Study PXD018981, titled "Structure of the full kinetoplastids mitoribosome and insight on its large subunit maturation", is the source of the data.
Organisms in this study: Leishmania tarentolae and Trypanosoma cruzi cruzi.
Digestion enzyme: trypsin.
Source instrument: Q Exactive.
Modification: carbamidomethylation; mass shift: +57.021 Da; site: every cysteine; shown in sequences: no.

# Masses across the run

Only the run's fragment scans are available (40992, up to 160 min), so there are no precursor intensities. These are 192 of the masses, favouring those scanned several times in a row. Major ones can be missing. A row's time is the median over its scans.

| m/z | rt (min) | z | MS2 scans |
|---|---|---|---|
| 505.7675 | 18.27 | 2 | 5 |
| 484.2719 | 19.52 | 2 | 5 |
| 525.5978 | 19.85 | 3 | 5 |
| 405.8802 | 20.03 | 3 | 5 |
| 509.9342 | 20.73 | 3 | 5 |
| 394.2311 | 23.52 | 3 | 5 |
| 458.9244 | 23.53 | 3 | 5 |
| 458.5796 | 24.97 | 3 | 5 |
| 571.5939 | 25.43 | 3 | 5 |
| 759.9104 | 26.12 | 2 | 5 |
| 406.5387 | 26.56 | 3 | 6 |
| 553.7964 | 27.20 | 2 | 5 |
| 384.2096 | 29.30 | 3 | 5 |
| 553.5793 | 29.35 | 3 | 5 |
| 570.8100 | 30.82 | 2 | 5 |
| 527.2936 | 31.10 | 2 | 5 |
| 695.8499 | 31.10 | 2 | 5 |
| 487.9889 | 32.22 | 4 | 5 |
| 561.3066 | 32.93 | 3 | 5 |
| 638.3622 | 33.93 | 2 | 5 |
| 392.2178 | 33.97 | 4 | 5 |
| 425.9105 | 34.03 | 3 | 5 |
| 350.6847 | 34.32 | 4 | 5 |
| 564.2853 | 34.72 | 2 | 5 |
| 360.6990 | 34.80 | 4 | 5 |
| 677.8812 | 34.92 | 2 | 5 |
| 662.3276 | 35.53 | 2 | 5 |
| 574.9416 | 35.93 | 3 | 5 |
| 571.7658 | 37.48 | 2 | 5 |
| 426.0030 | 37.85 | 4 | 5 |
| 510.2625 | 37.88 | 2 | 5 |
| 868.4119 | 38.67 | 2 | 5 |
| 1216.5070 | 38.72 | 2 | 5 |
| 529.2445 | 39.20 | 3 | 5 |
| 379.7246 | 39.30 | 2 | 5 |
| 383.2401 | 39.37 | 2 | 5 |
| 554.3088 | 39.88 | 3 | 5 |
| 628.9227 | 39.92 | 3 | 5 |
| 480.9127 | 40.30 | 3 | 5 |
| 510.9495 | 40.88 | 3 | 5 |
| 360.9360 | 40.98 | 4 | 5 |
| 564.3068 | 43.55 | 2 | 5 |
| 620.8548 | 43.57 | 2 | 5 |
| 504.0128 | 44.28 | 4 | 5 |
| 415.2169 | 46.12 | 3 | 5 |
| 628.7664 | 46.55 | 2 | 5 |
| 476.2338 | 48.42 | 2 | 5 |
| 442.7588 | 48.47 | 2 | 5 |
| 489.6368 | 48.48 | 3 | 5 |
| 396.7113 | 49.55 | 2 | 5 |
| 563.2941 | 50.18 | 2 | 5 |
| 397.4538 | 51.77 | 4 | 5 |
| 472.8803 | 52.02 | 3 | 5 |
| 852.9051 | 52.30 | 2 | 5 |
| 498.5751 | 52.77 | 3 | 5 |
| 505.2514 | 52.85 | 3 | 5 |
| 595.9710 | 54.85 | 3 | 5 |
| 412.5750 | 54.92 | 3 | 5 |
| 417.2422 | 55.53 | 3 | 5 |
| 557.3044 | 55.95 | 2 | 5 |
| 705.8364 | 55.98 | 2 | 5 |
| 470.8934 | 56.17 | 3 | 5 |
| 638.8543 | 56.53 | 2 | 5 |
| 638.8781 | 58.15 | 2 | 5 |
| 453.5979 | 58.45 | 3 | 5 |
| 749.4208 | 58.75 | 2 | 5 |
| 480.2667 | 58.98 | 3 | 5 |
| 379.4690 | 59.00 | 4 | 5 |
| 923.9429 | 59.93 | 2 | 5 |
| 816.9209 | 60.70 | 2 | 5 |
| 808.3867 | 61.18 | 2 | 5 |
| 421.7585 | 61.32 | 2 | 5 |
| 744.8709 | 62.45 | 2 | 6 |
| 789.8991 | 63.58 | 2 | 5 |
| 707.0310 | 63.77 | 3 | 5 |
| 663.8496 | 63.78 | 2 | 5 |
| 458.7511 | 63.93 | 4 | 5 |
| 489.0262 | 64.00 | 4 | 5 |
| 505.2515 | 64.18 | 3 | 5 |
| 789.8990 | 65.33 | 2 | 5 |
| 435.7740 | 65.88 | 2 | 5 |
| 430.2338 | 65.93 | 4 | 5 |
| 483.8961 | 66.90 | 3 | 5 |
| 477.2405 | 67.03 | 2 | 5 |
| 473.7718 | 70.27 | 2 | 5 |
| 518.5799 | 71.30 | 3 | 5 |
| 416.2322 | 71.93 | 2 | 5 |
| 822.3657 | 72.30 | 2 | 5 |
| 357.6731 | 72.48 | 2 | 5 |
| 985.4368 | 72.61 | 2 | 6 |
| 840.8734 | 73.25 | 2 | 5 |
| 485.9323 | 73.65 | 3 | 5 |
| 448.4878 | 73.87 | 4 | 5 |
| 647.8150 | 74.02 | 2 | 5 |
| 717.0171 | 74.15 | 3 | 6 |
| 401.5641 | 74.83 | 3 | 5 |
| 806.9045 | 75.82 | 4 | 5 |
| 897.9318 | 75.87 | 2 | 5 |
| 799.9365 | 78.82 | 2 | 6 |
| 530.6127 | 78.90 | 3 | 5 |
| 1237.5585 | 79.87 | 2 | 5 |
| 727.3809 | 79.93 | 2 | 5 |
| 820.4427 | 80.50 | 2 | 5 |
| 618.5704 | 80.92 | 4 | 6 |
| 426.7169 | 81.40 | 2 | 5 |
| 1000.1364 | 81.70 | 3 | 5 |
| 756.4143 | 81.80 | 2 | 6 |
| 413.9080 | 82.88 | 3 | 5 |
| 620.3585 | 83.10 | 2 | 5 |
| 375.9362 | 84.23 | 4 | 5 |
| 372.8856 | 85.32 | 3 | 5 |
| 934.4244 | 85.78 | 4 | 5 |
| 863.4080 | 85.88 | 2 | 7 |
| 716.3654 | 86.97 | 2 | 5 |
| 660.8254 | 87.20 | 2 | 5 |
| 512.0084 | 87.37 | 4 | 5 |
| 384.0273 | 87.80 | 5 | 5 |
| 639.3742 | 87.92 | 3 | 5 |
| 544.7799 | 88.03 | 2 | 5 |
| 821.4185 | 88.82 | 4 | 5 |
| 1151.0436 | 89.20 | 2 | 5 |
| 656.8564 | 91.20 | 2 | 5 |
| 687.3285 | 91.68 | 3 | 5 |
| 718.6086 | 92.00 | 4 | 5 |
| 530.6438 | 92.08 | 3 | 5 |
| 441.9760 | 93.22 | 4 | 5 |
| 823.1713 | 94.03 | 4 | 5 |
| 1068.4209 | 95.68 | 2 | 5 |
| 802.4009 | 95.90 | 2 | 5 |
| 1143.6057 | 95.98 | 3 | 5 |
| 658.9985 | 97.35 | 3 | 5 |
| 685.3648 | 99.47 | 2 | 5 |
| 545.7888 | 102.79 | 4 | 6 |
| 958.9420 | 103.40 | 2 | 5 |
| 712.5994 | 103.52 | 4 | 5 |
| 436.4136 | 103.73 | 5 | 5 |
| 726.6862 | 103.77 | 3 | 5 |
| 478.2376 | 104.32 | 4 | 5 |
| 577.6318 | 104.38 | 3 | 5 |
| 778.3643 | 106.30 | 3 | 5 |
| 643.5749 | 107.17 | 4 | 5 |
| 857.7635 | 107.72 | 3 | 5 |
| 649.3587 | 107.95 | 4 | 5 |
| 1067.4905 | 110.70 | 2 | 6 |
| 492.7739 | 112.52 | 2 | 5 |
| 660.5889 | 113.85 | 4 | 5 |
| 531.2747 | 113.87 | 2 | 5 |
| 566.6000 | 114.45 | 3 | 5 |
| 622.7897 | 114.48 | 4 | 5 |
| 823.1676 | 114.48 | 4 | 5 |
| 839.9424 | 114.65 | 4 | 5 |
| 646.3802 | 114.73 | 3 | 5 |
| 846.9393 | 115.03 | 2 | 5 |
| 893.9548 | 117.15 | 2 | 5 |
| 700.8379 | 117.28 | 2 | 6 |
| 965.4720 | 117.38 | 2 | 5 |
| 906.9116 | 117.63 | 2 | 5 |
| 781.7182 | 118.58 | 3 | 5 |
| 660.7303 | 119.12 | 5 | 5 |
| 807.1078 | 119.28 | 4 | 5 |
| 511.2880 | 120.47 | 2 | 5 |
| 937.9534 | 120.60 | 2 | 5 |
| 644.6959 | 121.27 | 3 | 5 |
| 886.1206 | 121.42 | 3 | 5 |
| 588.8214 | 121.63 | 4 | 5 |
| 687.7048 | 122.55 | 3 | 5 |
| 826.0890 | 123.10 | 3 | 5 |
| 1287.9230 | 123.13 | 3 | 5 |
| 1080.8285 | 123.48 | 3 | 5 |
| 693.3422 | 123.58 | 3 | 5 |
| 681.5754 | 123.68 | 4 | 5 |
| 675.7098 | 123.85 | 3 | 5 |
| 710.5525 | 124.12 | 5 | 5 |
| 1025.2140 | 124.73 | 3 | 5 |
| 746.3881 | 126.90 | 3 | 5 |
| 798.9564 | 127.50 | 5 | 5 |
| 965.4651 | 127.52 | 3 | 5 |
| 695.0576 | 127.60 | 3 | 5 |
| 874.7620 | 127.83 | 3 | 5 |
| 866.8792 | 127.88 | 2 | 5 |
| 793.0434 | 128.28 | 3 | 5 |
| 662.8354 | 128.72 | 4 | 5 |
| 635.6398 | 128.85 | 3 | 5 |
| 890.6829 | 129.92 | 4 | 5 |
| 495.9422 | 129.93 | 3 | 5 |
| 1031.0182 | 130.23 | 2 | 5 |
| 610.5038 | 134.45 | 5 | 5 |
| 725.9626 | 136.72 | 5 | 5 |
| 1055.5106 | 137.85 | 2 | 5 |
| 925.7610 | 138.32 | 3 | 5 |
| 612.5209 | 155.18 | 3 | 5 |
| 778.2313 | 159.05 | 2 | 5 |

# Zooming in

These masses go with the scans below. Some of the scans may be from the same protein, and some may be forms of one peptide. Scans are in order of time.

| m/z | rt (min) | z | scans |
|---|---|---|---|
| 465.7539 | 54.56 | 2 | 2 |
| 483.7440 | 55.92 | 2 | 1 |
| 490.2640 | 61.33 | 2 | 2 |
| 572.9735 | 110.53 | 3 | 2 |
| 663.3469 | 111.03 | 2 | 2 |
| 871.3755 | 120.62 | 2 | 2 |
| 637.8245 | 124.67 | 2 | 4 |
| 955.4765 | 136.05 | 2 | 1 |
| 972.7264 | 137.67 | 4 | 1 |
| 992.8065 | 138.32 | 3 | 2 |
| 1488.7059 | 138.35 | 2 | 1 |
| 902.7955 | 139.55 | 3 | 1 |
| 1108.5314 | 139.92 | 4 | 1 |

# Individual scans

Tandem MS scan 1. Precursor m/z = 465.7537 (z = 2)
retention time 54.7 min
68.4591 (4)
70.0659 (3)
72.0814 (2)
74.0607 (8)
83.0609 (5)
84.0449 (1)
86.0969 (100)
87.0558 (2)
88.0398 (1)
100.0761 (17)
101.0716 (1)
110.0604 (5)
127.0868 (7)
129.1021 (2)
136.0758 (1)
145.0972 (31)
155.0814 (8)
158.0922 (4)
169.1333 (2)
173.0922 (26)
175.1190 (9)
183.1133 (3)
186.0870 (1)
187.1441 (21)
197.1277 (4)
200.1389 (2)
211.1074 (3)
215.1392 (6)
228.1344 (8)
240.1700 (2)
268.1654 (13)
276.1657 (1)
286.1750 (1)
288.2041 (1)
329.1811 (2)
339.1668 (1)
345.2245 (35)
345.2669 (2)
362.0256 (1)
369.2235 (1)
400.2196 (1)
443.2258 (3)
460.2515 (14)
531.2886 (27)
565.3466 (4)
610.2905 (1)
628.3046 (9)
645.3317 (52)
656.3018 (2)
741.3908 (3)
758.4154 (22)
Top hit: ATLNADGLR
Reliability: 99%
Competing matches: -
Identified fragments:
* 175.1190 = y1
* 288.2041 = y2
* 345.2245 = y3
* 460.2515 = y4
* 531.2886 = y5
* 645.3317 = y6
* 758.4154 = y7
* 173.0922 = b2
* 286.1750 = b3
* 400.2196 = b4
* 158.0922 = y1-17
* 443.2258 = y4-17
* 628.3046 = y6-17
* 741.3908 = y7-17
* 155.0814 = b2-18
* 268.1654 = b3-18
* 145.0972 = a2
* 186.0870 = internal NA
* 187.1441 = internal TL-28
* 197.1277 = internal TL-18
* 200.1389 = internal LN-28
* 215.1392 = internal TL
* 228.1344 = internal LN
* 329.1811 = internal TLN
* 74.0607 = immonium T
* 86.0969 = immonium L/I
* 87.0558 = immonium N
* 88.0398 = immonium D

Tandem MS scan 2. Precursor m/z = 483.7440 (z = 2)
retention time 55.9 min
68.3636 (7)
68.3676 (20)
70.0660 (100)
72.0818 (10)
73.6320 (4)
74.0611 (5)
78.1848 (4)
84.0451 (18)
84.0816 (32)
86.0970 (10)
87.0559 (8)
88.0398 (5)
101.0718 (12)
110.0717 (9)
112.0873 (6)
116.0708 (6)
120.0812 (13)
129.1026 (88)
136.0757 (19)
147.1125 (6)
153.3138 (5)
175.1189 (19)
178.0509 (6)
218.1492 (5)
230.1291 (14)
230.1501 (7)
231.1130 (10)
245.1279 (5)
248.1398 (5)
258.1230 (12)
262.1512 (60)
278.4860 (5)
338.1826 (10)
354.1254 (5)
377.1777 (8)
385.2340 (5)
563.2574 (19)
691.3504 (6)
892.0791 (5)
Top hit: QFKWDSR
Reliability: 99%
Competing matches: -
Identified fragments:
* 175.1189 = y1
* 262.1512 = y2
* 377.1777 = y3
* 563.2574 = y4
* 691.3504 = y5
* 258.1230 = b2-18
* 101.0718 = a1
* 248.1398 = a2
* 84.0451 = immonium Q-17
* 84.0816 = immonium K-17
* 88.0398 = immonium D
* 112.0873 = immonium R-17
* 120.0812 = immonium F

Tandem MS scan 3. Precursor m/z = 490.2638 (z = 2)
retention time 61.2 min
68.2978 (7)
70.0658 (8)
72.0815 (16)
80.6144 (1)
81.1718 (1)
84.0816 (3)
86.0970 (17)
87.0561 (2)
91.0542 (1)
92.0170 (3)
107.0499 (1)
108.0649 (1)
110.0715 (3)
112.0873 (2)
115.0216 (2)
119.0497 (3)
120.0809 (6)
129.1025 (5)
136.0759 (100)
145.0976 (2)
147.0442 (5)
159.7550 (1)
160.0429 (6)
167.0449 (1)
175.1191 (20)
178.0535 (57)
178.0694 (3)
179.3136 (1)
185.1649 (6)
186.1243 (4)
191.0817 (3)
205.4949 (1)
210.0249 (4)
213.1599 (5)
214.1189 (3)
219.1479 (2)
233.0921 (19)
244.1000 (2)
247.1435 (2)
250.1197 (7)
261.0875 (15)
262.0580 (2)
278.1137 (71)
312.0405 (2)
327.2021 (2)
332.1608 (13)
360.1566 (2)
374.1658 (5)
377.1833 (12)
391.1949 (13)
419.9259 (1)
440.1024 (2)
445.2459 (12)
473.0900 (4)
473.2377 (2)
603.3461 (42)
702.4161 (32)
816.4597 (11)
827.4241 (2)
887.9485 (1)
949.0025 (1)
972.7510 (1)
Top hit: YNVIVSER
Reliability: 99%
Competing matches: -
Identified fragments:
* 175.1191 = y1
* 391.1949 = y3
* 603.3461 = y5
* 702.4161 = y6
* 816.4597 = y7
* 278.1137 = b2
* 377.1833 = b3
* 374.1658 = y3-17
* 261.0875 = b2-17
* 360.1566 = b3-17
* 473.2377 = b4-17
* 250.1197 = a2
* 185.1649 = internal VI-28
* 186.1243 = internal NV-28
* 213.1599 = internal VI
* 214.1189 = internal NV
* 327.2021 = internal NVI
* 72.0815 = immonium V
* 86.0970 = immonium L/I
* 87.0561 = immonium N
* 112.0873 = immonium R-17
* 136.0759 = immonium Y

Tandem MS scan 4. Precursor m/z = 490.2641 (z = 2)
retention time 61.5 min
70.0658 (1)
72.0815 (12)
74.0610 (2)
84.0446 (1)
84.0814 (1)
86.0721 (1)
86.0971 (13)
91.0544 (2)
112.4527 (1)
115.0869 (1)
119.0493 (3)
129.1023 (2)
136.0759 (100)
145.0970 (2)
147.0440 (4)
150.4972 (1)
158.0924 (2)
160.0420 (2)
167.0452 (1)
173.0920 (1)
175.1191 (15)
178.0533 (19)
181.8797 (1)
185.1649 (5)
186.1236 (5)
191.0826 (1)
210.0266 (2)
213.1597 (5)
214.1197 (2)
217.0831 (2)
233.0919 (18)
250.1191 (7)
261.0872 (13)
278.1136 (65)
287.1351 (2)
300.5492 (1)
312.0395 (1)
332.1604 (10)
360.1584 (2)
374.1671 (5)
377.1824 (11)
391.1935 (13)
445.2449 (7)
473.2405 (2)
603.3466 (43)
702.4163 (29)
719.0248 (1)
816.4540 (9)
Same precursor as scan 3 and at about the same time. The peaks in common include that scan's b2, b3, y1, y3, y5, y6 and y7.
Top hit: YNVIVSER
Reliability: 99%
Competing matches: -
Identified fragments:
* 175.1191 = y1
* 391.1935 = y3
* 603.3466 = y5
* 702.4163 = y6
* 816.4540 = y7
* 278.1136 = b2
* 377.1824 = b3
* 158.0924 = y1-17
* 287.1351 = y2-17
* 374.1671 = y3-17
* 261.0872 = b2-17
* 360.1584 = b3-17
* 473.2405 = b4-17
* 250.1191 = a2
* 185.1649 = internal VI-28
* 186.1236 = internal NV-28
* 213.1597 = internal VI
* 214.1197 = internal NV
* 217.0831 = internal SE
* 72.0815 = immonium V
* 84.0446 = immonium E-18
* 86.0971 = immonium L/I
* 136.0759 = immonium Y

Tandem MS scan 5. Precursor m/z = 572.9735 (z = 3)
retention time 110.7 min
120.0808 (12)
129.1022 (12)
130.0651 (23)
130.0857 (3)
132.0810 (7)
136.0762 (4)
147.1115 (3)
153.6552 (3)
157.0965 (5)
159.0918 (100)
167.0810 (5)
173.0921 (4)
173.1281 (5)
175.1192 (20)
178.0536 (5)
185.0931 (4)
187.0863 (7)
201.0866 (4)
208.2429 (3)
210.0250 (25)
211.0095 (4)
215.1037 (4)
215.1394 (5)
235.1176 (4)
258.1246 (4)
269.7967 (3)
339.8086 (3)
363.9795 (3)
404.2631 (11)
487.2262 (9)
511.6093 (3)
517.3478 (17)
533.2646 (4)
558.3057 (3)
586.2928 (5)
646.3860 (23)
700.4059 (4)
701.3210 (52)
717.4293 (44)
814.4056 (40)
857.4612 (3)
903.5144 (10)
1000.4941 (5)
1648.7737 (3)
Top hit: RQDSVDLWAELTKR
Reliability: 99%
Competing matches: -
Identified fragments:
* 175.1192 = y1
* 404.2631 = y3
* 517.3478 = y4
* 646.3860 = y5
* 717.4293 = y6
* 903.5144 = y7
* 487.2262 = b4
* 586.2928 = b5
* 701.3210 = b6
* 814.4056 = b7
* 1000.4941 = b8
* 700.4059 = y6-17
* 173.0921 = internal AE-28
* 201.0866 = internal AE
* 215.1037 = internal VD
* 215.1394 = internal LT
* 258.1246 = internal WA
* 159.0918 = immonium W

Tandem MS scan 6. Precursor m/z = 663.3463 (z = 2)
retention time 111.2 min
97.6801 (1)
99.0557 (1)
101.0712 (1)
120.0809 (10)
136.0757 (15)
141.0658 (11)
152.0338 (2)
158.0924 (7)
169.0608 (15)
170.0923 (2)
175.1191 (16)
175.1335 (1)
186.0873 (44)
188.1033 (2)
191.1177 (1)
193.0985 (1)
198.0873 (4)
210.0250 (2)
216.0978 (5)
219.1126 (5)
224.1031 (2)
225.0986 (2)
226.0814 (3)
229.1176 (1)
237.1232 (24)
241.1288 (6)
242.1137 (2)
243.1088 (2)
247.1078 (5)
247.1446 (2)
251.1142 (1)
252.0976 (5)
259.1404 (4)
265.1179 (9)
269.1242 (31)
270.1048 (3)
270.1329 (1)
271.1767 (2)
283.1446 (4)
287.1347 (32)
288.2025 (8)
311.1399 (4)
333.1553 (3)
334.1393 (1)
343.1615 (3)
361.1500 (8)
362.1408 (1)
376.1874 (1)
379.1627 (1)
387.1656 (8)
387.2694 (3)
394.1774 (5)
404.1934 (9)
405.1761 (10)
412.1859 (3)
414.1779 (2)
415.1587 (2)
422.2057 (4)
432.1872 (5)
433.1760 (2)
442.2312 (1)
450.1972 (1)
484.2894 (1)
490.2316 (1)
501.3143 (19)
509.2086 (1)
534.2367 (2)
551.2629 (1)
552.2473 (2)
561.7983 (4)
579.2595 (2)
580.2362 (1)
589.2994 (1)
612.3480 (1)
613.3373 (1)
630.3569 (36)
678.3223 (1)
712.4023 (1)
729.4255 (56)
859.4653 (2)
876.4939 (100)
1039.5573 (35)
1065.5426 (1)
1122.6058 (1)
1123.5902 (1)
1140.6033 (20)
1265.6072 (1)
Top hit: ANTYFVENVLR
Reliability: 99%
Competing matches: -
Identified fragments:
* 175.1191 = y1
* 288.2025 = y2
* 387.2694 = y3
* 501.3143 = y4
* 630.3569 = y5
* 729.4255 = y6
* 876.4939 = y7
* 1039.5573 = y8
* 1140.6033 = y9
* 186.0873 = b2
* 287.1347 = b3
* 450.1972 = b4
* 271.1767 = y2-17
* 484.2894 = y4-17
* 612.3480 = y5-18
* 712.4023 = y6-17
* 859.4653 = y7-17
* 561.7983 = y9-18^2
* 169.0608 = b2-17
* 269.1242 = b3-18
* 270.1048 = b3-17
* 432.1872 = b4-18
* 433.1760 = b4-17
* 579.2595 = b5-18
* 580.2362 = b5-17
* 678.3223 = b6-18
* 158.0924 = a2
* 259.1404 = a3
* 422.2057 = a4
* 188.1033 = internal NT-28
* 198.0873 = internal NT-18
* 216.0978 = internal NT
* 229.1176 = internal VE
* 237.1232 = internal TY-28
* 247.1078 = internal TY-18
* 247.1446 = internal FV
* 265.1179 = internal TY
* 283.1446 = internal YF-28
* 311.1399 = internal YF
* 343.1615 = internal VEN
* 361.1500 = internal NTY-18
* 376.1874 = internal FVE
* 379.1627 = internal NTY
* 394.1774 = internal TYF-18
* 412.1859 = internal TYF
* 442.2312 = internal VENV
* 490.2316 = internal FVEN
* 120.0809 = immonium F
* 136.0757 = immonium Y

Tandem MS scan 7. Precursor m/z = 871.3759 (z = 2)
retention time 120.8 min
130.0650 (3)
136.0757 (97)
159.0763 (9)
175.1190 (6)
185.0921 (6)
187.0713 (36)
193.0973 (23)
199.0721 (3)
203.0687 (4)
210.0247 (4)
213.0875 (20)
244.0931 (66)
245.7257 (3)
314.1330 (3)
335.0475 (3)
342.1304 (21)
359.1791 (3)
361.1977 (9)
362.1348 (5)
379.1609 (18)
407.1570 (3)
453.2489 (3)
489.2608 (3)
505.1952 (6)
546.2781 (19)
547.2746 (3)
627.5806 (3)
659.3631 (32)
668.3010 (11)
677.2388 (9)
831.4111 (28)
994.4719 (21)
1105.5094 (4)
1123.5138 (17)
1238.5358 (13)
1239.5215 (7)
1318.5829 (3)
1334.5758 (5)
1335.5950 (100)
Top hit: DAGYPDEYGDIGQWR
Reliability: 99%
Competing matches: -
Identified fragments:
* 175.1190 = y1
* 361.1977 = y2
* 489.2608 = y3
* 546.2781 = y4
* 659.3631 = y5
* 831.4111 = y7
* 994.4719 = y8
* 1123.5138 = y9
* 1238.5358 = y10
* 1335.5950 = y11
* 668.3010 = y11^2
* 187.0713 = b2
* 244.0931 = b3
* 407.1570 = b4
* 1105.5094 = y9-18
* 159.0763 = a2
* 379.1609 = a4
* 185.0921 = internal PD-28
* 213.0875 = internal PD
* 342.1304 = internal PDE
* 505.1952 = internal YPDE
* 677.2388 = internal PDEYGD
* 136.0757 = immonium Y

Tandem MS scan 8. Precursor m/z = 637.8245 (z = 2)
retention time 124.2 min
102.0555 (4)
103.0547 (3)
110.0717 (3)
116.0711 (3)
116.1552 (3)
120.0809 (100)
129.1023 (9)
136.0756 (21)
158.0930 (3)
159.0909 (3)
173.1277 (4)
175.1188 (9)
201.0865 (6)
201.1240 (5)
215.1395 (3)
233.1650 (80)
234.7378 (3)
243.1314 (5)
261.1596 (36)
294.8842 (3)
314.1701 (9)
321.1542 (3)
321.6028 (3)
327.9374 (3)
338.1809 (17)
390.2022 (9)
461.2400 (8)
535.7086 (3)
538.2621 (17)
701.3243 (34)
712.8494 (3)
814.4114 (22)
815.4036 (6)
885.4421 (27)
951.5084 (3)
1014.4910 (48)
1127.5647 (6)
Top hit: FLEALYAEYR
Reliability: 99%
Competing matches: -
Identified fragments:
* 175.1188 = y1
* 338.1809 = y2
* 538.2621 = y4
* 701.3243 = y5
* 814.4114 = y6
* 885.4421 = y7
* 1014.4910 = y8
* 1127.5647 = y9
* 261.1596 = b2
* 390.2022 = b3
* 461.2400 = b4
* 158.0930 = y1-17
* 321.1542 = y2-17
* 233.1650 = a2
* 201.0865 = internal EA
* 215.1395 = internal LE-28
* 243.1314 = internal LE
* 314.1701 = internal LEA
* 102.0555 = immonium E
* 120.0809 = immonium F
* 136.0756 = immonium Y

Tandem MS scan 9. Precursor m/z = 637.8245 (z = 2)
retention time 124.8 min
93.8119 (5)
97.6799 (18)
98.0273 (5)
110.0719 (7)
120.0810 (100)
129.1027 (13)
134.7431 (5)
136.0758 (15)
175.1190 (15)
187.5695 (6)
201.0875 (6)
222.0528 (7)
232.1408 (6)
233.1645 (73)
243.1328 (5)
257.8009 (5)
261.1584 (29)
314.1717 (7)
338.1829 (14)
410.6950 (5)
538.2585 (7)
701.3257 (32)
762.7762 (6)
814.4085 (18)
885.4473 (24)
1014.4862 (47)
The same precursor as scan 8. Shared peaks include scan 8's b2, y1, y2, y4, y5, y6, y7 and y8.
Top hit: FLEALYAEYR
Reliability: 99%
Competing matches: -
Identified fragments:
* 175.1190 = y1
* 338.1829 = y2
* 538.2585 = y4
* 701.3257 = y5
* 814.4085 = y6
* 885.4473 = y7
* 1014.4862 = y8
* 261.1584 = b2
* 233.1645 = a2
* 201.0875 = internal EA
* 243.1328 = internal LE
* 314.1717 = internal LEA
* 120.0810 = immonium F
* 136.0758 = immonium Y

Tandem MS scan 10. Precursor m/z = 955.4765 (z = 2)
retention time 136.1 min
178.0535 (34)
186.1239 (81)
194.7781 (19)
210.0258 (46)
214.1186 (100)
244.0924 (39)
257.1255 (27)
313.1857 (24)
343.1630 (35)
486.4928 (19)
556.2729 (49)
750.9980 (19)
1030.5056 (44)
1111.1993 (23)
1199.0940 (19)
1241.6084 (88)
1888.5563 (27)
Top hit: NVVNELPNPWIDYVTH
Reliability: 90%
Competing matches: -
Identified fragments:
* 257.1255 = y2
* 1030.5056 = y8
* 1241.6084 = y10
* 214.1186 = b2
* 313.1857 = b3
* 556.2729 = b5
* 186.1239 = a2
* 244.0924 = internal NE
* 343.1630 = internal VNE

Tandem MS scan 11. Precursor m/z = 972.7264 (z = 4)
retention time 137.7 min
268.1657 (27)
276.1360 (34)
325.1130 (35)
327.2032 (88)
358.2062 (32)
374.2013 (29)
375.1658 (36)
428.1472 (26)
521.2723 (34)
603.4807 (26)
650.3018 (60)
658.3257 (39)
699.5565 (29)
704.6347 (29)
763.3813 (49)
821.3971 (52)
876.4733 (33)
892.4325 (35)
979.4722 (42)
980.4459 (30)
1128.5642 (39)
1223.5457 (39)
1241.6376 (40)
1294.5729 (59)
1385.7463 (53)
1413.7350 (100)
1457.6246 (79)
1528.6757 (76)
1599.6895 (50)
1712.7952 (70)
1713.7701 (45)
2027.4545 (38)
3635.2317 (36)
Top hit: ATLNADGLRESLTAPNYFQILAAYADESAYHYNPK
Reliability: 90%
Competing matches: -
Identified fragments:
* 358.2062 = y3
* 521.2723 = y4
* 658.3257 = y5
* 821.3971 = y6
* 892.4325 = y7
* 979.4722 = y8
* 1223.5457 = y10
* 1294.5729 = y11
* 1457.6246 = y12
* 1528.6757 = y13
* 1599.6895 = y14
* 1712.7952 = y15
* 1128.5642 = b11
* 1241.6376 = b12
* 1413.7350 = b14
* 268.1657 = b3-18
* 1385.7463 = a14
* 276.1360 = internal FQ
* 375.1658 = internal PNY
* 763.3813 = internal PNYFQI

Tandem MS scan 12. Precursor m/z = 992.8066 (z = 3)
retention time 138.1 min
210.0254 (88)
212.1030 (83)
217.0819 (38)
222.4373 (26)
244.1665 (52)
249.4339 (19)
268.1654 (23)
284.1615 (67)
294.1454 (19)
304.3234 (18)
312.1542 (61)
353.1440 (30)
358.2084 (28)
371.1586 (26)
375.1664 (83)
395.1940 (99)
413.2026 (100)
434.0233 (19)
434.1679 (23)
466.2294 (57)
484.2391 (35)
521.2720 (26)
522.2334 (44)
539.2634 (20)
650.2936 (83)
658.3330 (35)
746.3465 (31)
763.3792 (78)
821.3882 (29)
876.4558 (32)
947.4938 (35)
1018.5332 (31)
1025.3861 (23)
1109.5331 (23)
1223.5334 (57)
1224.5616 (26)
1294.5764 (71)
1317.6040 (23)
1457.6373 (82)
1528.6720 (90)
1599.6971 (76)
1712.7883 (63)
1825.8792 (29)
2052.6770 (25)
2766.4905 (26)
Compared with scan 11, the neutral mass is about 911.48 Da lighter. Recurring here: scan 11's y5, y6, y10, y11, y12, y13, y14 and y15. Shifted by that mass: that scan's b11 to 217.0819 (b2 here).
Top hit: ESLTAPNYFQILAAYADESAYHYNPK
Reliability: 99%
Competing matches: -
Identified fragments:
* 244.1665 = y2
* 358.2084 = y3
* 521.2720 = y4
* 658.3330 = y5
* 821.3882 = y6
* 1223.5334 = y10
* 1294.5764 = y11
* 1457.6373 = y12
* 1528.6720 = y13
* 1599.6971 = y14
* 1712.7883 = y15
* 1825.8792 = y16
* 217.0819 = b2
* 312.1542 = b3-18
* 413.2026 = b4-18
* 484.2391 = b5-18
* 212.1030 = internal PN
* 375.1664 = internal PNY
* 522.2334 = internal PNYF
* 650.2936 = internal PNYFQ
* 763.3792 = internal PNYFQI

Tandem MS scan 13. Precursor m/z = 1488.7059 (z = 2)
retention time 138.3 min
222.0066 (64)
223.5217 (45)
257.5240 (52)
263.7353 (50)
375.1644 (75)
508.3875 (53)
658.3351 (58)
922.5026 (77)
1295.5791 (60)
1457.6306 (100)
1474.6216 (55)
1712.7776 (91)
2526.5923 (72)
The same neutral mass as scan 12, in a different charge state and at about the same time. The peaks in common include that scan's y5, y12 and y15.
Top hit: ESLTAPNYFQILAAYADESAYHYNPK
Reliability: 60%
Competing matches: -
Identified fragments:
* 658.3351 = y5
* 1457.6306 = y12
* 1712.7776 = y15
* 375.1644 = internal PNY

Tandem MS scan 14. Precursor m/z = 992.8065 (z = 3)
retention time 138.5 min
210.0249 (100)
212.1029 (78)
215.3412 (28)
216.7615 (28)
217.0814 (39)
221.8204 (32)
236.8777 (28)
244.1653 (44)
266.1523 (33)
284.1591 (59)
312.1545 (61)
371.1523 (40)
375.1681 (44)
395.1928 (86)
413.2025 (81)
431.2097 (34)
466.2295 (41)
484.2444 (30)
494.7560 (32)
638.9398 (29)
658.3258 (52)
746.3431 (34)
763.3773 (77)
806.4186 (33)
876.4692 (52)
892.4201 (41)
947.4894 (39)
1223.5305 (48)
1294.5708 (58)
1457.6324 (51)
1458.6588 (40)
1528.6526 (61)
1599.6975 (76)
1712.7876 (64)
Same precursor as scan 12 and at about the same time. The peaks in common include that scan's y2, y5, y10, y11, y12, y13, y14 and y15.
Top hit: ESLTAPNYFQILAAYADESAYHYNPK
Reliability: 90%
Competing matches: -
Identified fragments:
* 244.1653 = y2
* 658.3258 = y5
* 892.4201 = y7
* 1223.5305 = y10
* 1294.5708 = y11
* 1457.6324 = y12
* 1528.6526 = y13
* 1599.6975 = y14
* 1712.7876 = y15
* 217.0814 = b2
* 431.2097 = b4
* 312.1545 = b3-18
* 413.2025 = b4-18
* 484.2444 = b5-18
* 212.1029 = internal PN
* 375.1681 = internal PNY
* 763.3773 = internal PNYFQI

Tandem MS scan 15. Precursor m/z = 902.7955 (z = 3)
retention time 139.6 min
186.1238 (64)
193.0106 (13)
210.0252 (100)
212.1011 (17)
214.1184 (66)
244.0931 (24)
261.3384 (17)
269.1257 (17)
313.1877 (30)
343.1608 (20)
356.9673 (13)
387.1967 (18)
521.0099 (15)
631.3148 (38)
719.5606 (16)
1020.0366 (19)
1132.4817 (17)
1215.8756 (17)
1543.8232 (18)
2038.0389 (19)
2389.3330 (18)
Against scan 10, this peptide measures about 796.43 Da heavier. Shared peaks include scan 10's b2 and b3. Shifted by that mass: that scan's y10 to 2038.0389 (y17 here).
Top hit: NVVNELPNPWIDYVTHALPFPDR
Reliability: 60%
Competing matches: -
Identified fragments:
* 387.1967 = y3
* 631.3148 = y5
* 2038.0389 = y17
* 214.1184 = b2
* 313.1877 = b3
* 186.1238 = a2
* 212.1011 = internal PN
* 244.0931 = internal NE
* 343.1608 = internal VNE

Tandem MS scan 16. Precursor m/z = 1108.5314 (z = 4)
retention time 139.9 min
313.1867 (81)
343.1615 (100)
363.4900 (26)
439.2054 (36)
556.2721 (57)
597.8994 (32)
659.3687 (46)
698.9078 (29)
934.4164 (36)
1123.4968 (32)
Top hit: NVVNELPNPWIDYVTHALPFPDRDAGYPDEYGDIGQWR picked at isotope +2
Reliability: 60%
Competing matches: -
Identified fragments:
* 659.3687 = y5
* 1123.4968 = y9
* 313.1867 = b3
* 556.2721 = b5
* 343.1615 = internal VNE

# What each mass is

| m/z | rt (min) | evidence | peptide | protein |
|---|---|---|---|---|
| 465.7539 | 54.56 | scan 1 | ATLNADGLR | Uncharacterized protein (A0A640KI98) |
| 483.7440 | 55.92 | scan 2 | QFKWDSR | Uncharacterized protein (A0A640KI98) |
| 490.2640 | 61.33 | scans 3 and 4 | YNVIVSER | Uncharacterized protein (A0A640KI98) |
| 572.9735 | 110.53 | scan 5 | RQDSVDLWAELTKR | Uncharacterized protein (A0A640KI98) |
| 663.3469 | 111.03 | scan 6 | ANTYFVENVLR | Uncharacterized protein (A0A640KI98) |
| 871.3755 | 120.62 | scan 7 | DAGYPDEYGDIGQWR | Uncharacterized protein (A0A640KI98) |
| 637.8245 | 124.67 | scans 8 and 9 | FLEALYAEYR | Uncharacterized protein (A0A640KI98) |
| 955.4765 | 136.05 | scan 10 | NVVNELPNPWIDYVTH | Uncharacterized protein (A0A640KI98) |
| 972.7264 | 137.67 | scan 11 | ATLNADGLRESLTAPNYFQILAAYADESAYHYNPK | Uncharacterized protein (A0A640KI98) |
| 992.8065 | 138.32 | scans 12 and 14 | ESLTAPNYFQILAAYADESAYHYNPK | Uncharacterized protein (A0A640KI98) |
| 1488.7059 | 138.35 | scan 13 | ESLTAPNYFQILAAYADESAYHYNPK (uncertain) | Uncharacterized protein (A0A640KI98), if the peptide is right |
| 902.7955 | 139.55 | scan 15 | NVVNELPNPWIDYVTHALPFPDR (uncertain) | Uncharacterized protein (A0A640KI98), if the peptide is right |
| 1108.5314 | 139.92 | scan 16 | NVVNELPNPWIDYVTHALPFPDRDAGYPDEYGDIGQWR picked at isotope +2 (uncertain) | Uncharacterized protein (A0A640KI98), if the peptide is right |

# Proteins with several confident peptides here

- Scans 1, 2, 3, 4, 5, 6, 7, 8, 9, 10, 11, 12 and 14: 10 peptides of Uncharacterized protein (LtaPh_2409100, A0A640KI98). These scans cover residues 489-523, 577-618, 626-633, 671-686 and 694-708 of its 811 residues. Scans 13, 15 and 16 may belong here too.